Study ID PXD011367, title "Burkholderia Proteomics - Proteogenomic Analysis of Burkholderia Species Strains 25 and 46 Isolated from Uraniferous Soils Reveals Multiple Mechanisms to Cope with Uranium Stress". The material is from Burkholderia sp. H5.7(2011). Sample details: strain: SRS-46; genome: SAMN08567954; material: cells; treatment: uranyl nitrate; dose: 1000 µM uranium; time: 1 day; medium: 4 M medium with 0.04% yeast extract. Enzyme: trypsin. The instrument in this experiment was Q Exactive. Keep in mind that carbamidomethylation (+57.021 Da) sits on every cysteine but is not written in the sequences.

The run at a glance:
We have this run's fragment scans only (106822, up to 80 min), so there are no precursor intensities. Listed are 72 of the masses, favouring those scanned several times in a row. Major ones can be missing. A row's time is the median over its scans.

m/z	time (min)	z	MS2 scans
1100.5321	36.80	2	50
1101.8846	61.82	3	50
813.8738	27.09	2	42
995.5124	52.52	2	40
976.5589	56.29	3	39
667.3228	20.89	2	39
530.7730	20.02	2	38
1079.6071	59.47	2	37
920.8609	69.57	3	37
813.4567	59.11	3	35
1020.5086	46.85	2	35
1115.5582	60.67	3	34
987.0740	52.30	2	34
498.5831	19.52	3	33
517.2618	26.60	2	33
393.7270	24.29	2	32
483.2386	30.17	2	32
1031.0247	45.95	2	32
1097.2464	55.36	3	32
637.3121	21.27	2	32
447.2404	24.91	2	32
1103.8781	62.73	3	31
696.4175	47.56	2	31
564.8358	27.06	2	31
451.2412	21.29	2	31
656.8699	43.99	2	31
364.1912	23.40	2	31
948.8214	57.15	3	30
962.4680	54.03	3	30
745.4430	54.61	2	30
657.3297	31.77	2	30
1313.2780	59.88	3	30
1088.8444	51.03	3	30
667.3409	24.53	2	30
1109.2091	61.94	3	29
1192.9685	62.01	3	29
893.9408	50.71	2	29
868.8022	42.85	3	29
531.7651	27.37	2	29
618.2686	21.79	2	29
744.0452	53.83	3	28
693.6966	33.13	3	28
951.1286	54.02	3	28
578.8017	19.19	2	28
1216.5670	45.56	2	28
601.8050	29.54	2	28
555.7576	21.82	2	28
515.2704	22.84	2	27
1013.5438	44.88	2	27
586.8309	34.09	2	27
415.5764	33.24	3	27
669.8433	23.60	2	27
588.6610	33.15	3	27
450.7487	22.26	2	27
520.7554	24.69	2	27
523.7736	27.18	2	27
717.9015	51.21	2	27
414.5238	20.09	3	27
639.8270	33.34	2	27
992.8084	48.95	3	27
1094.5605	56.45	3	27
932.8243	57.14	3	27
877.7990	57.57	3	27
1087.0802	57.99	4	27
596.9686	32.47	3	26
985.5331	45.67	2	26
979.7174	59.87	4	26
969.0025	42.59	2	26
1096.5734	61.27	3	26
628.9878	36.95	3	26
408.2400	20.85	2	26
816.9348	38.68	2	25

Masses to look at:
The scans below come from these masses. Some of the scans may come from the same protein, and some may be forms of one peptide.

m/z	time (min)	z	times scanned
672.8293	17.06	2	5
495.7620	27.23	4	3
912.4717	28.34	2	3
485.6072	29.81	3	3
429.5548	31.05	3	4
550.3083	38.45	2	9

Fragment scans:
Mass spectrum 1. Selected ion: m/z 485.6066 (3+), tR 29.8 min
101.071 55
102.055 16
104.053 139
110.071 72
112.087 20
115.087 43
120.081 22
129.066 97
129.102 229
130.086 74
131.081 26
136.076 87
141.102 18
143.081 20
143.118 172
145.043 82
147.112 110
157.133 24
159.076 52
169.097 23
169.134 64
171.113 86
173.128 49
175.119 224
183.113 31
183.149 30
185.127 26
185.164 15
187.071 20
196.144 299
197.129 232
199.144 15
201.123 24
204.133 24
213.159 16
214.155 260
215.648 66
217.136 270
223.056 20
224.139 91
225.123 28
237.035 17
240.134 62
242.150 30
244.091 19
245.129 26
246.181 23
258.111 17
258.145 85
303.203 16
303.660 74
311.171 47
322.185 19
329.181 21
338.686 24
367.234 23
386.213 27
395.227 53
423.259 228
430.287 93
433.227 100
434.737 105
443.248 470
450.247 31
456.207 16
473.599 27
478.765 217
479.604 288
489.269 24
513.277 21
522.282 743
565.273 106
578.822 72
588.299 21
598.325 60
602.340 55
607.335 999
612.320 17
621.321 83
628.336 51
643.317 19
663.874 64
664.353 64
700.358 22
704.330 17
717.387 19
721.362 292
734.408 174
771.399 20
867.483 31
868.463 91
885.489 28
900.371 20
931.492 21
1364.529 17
Peptide call: QIGLSAPATADRVR
How sure: 0.99
Protein: AsnC family transcriptional regulator (lrpC_3, A0AAE8NH76, Burkholderia cepacia)
Explained peaks: a1 101.071, imm R-NH3 112.087, int SA-CO 131.081, int AP-CO 141.102, int IG-CO 143.118, int SA 159.076, int AP 169.097, int IG 171.113, int LS-CO 173.128, y1 175.119, int LS-H2O 183.113, int AD 187.071, int LS 201.123, a2 214.155, y3²⁺ 215.648, b2-H2O 224.139, b2-NH3 225.123, int APA 240.134, b2 242.150, int GLS 258.145, int GLSA 329.181, y7-NH3²⁺ 386.213, b4-NH3 395.227, y3 430.287, y8-NH3²⁺ 434.737, y8²⁺ 443.248, int PATAD 456.207, y9²⁺ 478.765, prec-H2O³⁺ 479.604, y10-H2O²⁺ 513.277, y10²⁺ 522.282, y11²⁺ 578.822, y12-H2O²⁺ 598.325, y12²⁺ 607.335, y13²⁺ 663.874, y7-NH3 771.399, y8-H2O 867.483, y8-NH3 868.463, y8 885.489

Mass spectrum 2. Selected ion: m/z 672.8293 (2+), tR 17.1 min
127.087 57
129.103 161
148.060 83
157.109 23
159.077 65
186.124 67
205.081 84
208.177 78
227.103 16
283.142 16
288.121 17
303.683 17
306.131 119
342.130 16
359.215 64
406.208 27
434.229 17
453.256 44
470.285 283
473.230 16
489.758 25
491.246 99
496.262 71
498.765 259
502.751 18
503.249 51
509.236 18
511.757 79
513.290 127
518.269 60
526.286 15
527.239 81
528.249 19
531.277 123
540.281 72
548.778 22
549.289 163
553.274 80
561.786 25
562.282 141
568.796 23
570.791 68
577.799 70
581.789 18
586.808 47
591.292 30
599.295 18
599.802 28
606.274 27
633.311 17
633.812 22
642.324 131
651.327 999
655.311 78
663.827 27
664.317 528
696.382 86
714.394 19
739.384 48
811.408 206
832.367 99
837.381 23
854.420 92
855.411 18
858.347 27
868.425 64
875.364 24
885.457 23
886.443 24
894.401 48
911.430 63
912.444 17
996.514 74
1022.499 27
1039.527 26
Peptide call: RGAGK[Carbamyl]PEDGKTGE
How sure: 0.85
Next best: another sequence or form (prob. 0.15)
Protein: Small ribosomal subunit protein uS3 (rpsC, A0A106DIP4, Burkholderia ubonensis)
Explained peaks: y1 148.060, y2 205.081, y3-H2O 288.121, y3 306.131, int PED 342.130, y4 434.229, y5-H2O 473.230, y5 491.246, b5-NH3 496.262, b10-NH3²⁺ 511.757, b5 513.290, b11-H2O²⁺ 561.786, b11-NH3²⁺ 562.282, b11²⁺ 570.791, b12²⁺ 599.295, y6 606.274, prec-H2O²⁺ 663.827, prec-NH3²⁺ 664.317, b7 739.384, y8 832.367, b8-NH3 837.381, b8 854.420, b9-NH3 894.401, b9 911.430, b10-NH3 1022.499, b10 1039.527

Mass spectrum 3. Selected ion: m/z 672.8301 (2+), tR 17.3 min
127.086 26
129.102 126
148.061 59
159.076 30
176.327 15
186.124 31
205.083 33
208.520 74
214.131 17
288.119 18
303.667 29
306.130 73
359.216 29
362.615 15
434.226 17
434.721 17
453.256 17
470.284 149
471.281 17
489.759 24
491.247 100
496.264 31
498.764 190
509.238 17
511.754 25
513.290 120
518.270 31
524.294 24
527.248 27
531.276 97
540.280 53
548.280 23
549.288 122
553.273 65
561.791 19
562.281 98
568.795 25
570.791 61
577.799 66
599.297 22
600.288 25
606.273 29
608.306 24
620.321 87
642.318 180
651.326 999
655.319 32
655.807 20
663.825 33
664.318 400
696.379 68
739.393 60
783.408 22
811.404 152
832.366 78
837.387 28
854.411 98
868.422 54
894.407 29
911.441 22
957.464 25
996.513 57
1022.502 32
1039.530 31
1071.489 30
Same precursor as scan 2 and at about the same time. Recurring here: scan 2's b12²⁺, y1, y2, y3, y4, y5, y6 and y8.
Peptide call: RGAGK[Carbamyl]PEDGKTGE
How sure: 0.85
Next best: another sequence or form (prob. 0.15)
Protein: Small ribosomal subunit protein uS3 (rpsC, A0A106DIP4, Burkholderia ubonensis)
Explained peaks: y1 148.061, y2 205.083, b2 214.131, y3-H2O 288.119, y3 306.130, y4 434.226, y5 491.247, b5-NH3 496.264, b10-NH3²⁺ 511.754, b5 513.290, int PEDGK 527.248, b11-H2O²⁺ 561.791, b11-NH3²⁺ 562.281, b11²⁺ 570.791, b12²⁺ 599.297, y6 606.273, prec-H2O²⁺ 663.825, prec-NH3²⁺ 664.318, b7 739.393, y8 832.366, b8-NH3 837.387, b8 854.411, b9-NH3 894.407, b9 911.441, b10-NH3 1022.502, b10 1039.530

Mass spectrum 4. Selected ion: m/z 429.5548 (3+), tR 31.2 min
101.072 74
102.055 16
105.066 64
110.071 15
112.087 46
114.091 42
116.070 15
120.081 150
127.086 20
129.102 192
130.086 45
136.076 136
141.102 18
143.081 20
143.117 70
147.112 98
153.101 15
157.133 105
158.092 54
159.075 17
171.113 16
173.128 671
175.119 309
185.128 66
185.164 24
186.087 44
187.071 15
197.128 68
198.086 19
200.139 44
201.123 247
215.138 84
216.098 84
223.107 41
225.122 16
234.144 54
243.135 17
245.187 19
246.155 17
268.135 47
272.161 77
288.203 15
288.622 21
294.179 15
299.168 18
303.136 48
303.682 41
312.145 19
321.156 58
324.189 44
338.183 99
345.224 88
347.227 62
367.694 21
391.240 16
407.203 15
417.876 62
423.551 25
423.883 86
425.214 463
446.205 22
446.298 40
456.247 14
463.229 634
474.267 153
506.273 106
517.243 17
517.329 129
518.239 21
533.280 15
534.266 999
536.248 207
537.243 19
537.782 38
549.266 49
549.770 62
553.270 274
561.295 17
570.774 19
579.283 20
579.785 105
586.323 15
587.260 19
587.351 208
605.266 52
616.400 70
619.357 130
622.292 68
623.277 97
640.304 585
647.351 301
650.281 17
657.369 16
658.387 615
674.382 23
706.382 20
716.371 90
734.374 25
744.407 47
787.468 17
Peptide call: no confident match

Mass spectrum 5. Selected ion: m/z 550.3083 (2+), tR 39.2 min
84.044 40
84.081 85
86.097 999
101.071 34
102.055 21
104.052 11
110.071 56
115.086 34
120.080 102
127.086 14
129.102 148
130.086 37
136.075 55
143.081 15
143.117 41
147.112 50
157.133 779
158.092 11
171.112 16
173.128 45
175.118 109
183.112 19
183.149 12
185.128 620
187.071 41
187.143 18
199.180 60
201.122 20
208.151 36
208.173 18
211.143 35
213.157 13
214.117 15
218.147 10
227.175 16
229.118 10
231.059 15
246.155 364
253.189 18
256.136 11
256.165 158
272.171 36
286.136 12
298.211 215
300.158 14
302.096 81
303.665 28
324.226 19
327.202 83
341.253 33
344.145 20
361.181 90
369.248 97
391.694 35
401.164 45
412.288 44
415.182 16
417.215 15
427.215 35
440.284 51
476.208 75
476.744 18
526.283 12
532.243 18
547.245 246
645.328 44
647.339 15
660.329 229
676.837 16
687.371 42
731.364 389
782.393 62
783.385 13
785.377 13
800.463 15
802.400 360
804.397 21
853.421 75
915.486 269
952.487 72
Peptide call: AILAALADDAR
How sure: 0.99
Protein: AsnC family transcriptional regulator (lrpC_3, A0AAE8NH76, Burkholderia cepacia)
Explained peaks: imm L/I 86.097, int AA-CO 115.086, int AA 143.081, a2 157.133, y1-NH3 158.092, y1 175.118, b2 185.128, int AD 187.071, int IL-CO 199.180, int IL 227.175, int DD 231.059, y2 246.155, int LAA 256.165, b3 298.211, int ADD 302.096, int AALA 327.202, a4 341.253, y3 361.181, b4 369.248, a5 412.288, int LADD 415.182, b5 440.284, y4 476.208, y5 547.245, y6 660.329, y7 731.364, y8-NH3 785.377, y8 802.400, y9 915.486

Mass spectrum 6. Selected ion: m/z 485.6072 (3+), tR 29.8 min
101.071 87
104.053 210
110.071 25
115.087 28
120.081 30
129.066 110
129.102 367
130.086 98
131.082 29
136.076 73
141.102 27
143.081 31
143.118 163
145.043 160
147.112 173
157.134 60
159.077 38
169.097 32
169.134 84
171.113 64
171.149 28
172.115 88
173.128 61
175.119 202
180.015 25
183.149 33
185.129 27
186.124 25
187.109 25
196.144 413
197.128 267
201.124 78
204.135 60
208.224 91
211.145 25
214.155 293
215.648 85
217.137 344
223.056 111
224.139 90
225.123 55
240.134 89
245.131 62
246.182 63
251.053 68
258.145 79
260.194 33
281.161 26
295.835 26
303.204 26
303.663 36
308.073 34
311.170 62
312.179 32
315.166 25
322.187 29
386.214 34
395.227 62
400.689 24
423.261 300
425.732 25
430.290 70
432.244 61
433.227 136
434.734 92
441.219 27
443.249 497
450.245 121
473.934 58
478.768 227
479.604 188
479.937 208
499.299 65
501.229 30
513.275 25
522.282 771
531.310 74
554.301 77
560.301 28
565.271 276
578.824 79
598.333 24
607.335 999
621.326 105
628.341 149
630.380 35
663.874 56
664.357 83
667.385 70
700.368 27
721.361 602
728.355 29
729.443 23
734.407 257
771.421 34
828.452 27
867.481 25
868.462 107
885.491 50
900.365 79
The same precursor as scan 1 and at about the same time. Recurring here: that scan's y3²⁺, y8, y8²⁺, y9²⁺, y10²⁺, y11²⁺, y12²⁺ and y13²⁺.
Peptide call: QIGLSAPATADRVR
How sure: 0.99
Protein: AsnC family transcriptional regulator (lrpC_3, A0AAE8NH76, Burkholderia cepacia)
Explained peaks: a1 101.071, y1 175.119, a2 214.155, y3²⁺ 215.648, b2-H2O 224.139, b2-NH3 225.123, int APA 240.134, int GLS 258.145, b3-H2O 281.161, y7-NH3²⁺ 386.214, b4-NH3 395.227, y3 430.290, y8-NH3²⁺ 434.734, y8²⁺ 443.249, y9²⁺ 478.768, prec-H2O³⁺ 479.604, prec-NH3³⁺ 479.937, y10-H2O²⁺ 513.275, y10²⁺ 522.282, y11²⁺ 578.824, y12²⁺ 607.335, y13²⁺ 663.874, b7 667.385, y6-NH3 700.368, y8-H2O 867.481, y8-NH3 868.462, y8 885.491

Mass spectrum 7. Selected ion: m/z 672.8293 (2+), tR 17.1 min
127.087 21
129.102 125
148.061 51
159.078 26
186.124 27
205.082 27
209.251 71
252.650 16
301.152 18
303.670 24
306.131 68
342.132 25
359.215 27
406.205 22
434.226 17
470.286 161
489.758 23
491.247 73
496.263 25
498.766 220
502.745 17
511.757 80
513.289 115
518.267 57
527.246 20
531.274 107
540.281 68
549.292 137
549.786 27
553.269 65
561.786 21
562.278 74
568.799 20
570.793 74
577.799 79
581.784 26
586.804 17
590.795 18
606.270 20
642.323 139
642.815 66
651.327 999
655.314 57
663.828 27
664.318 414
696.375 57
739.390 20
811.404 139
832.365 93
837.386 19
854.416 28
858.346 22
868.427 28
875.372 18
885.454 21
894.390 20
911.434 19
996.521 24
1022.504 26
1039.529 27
The same precursor as scan 2 and at about the same time. The peaks in common include that scan's b11²⁺, y1, y2, y3, y4, y5, y6 and y8.
Peptide call: RGAGK[Carbamyl]PEDGKTGE
How sure: 0.75
Next best: [Carbamyl]-RGAGKPEDGKTGE (prob. 0.15); another sequence or form (prob. 0.10)
Protein: Small ribosomal subunit protein uS3 (rpsC, A0A106DIP4, Burkholderia ubonensis)
Explained peaks (first sequence): y1 148.061, y2 205.082, int DGK 301.152, y3 306.131, int PED 342.132, y4 434.226, y5 491.247, b5-NH3 496.263, b10-NH3²⁺ 511.757, b5 513.289, int PEDGK 527.246, b11-H2O²⁺ 561.786, b11-NH3²⁺ 562.278, b11²⁺ 570.793, b12-NH3²⁺ 590.795, y6 606.270, prec-H2O²⁺ 663.828, prec-NH3²⁺ 664.318, b7 739.390, y8 832.365, b8-NH3 837.386, b8 854.416, b9 911.434, b10-NH3 1022.504, b10 1039.529

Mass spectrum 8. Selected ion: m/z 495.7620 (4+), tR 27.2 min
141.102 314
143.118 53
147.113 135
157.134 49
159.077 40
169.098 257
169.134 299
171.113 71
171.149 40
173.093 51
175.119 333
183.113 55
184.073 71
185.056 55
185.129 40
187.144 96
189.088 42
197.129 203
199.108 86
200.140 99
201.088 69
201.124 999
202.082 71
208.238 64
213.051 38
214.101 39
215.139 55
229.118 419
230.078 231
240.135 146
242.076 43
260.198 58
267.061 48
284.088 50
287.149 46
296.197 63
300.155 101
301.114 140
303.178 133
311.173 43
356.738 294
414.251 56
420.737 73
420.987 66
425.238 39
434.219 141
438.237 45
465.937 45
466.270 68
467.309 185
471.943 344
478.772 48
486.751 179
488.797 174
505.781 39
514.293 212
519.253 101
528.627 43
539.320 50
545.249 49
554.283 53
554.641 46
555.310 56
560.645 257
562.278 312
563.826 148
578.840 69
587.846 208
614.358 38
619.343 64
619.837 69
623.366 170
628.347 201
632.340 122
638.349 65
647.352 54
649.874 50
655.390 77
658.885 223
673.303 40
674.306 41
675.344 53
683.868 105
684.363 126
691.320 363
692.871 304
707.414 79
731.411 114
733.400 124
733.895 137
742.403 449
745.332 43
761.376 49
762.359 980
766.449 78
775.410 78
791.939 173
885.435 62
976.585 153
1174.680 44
Peptide call: NDAPVVEEVAEDKRPRR
How sure: 0.99
Protein: Small ribosomal subunit protein uS3 (rpsC, A0A106DIP4, Burkholderia ubonensis)
Explained peaks: y1 175.119, a2 202.082, b2-NH3 213.051, b2 230.078, b3-NH3 284.088, int PVV 296.197, int EVA 300.155, b3 301.114, y5²⁺ 356.738, y6²⁺ 414.251, y14⁴⁺ 420.737, y14⁴⁺ iso1 420.987, int PVVE 425.238, y7²⁺ 478.772, y8-NH3²⁺ 505.781, y8²⁺ 514.293, int PVVEE 554.283, y9-NH3²⁺ 555.310, y14³⁺ 560.645, y9²⁺ 563.826, y10-H2O²⁺ 619.343, y10-NH3²⁺ 619.837, y10²⁺ 628.347, y11-H2O²⁺ 683.868, y11²⁺ 692.871, y12-H2O²⁺ 733.400, y12-NH3²⁺ 733.895, y12²⁺ 742.403, y13²⁺ 791.939
Looks chimeric with: APAAPTPLKDKFTK/3 at m/z 495.62, with y1 147.113, b2 169.098, b3 240.135, b4 311.173, y5 638.349, y6 766.449, y8 976.585, y10 1174.680

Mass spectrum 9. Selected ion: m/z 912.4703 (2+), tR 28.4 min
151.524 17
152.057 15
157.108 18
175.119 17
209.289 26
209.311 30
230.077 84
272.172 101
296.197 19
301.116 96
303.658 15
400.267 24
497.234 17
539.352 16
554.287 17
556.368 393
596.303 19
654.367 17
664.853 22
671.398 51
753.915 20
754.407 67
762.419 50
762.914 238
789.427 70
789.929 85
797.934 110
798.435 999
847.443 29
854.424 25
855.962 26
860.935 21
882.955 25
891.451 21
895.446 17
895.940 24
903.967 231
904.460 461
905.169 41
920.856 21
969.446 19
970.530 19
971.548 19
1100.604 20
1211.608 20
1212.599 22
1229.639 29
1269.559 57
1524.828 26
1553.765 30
Against scan 8, the neutral mass is about 156.09 Da lighter. Recurring here: scan 8's b2, b3 and y1.
Peptide call: NDAPVVEEVAEDKRPR
How sure: 0.99
Protein: Small ribosomal subunit protein uS3 (rpsC, A0A106DIP4, Burkholderia ubonensis)
Explained peaks: y1-H2O 157.108, y1 175.119, b2 230.077, y2 272.172, int PVV 296.197, b3 301.116, b5 497.234, y4 556.368, b6 596.303, y5-NH3 654.367, y5 671.398, y13²⁺ 762.419, y14-NH3²⁺ 789.427, y14-NH3²⁺ iso1 789.929, y14²⁺ 797.934, prec-NH3²⁺ 903.967, y8 970.530, y10-NH3 1211.608

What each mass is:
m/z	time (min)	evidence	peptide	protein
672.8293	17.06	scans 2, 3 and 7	RGAGK[Carbamyl]PEDGKTGE	rpsC
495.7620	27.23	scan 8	NDAPVVEEVAEDKRPRR	rpsC
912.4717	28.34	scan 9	NDAPVVEEVAEDKRPR	rpsC
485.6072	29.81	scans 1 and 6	QIGLSAPATADRVR	AsnC family transcriptional regulator (A0AAE8NH76)
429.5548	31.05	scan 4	unknown	-
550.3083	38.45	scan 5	AILAALADDAR	AsnC family transcriptional regulator (A0AAE8NH76)

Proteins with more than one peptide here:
- Scans 1, 5 and 6: 2 peptides of AsnC family transcriptional regulator (lrpC_3, A0AAE8NH76, Burkholderia cepacia). These scans cover residues 19-29 and 38-51 of its 163 residues.
- Scans 2, 3, 7, 8 and 9: 3 peptides of Small ribosomal subunit protein uS3 (rpsC, A0A106DIP4, Burkholderia ubonensis). These scans cover residues 211-227 and 254-266 of its 266 residues.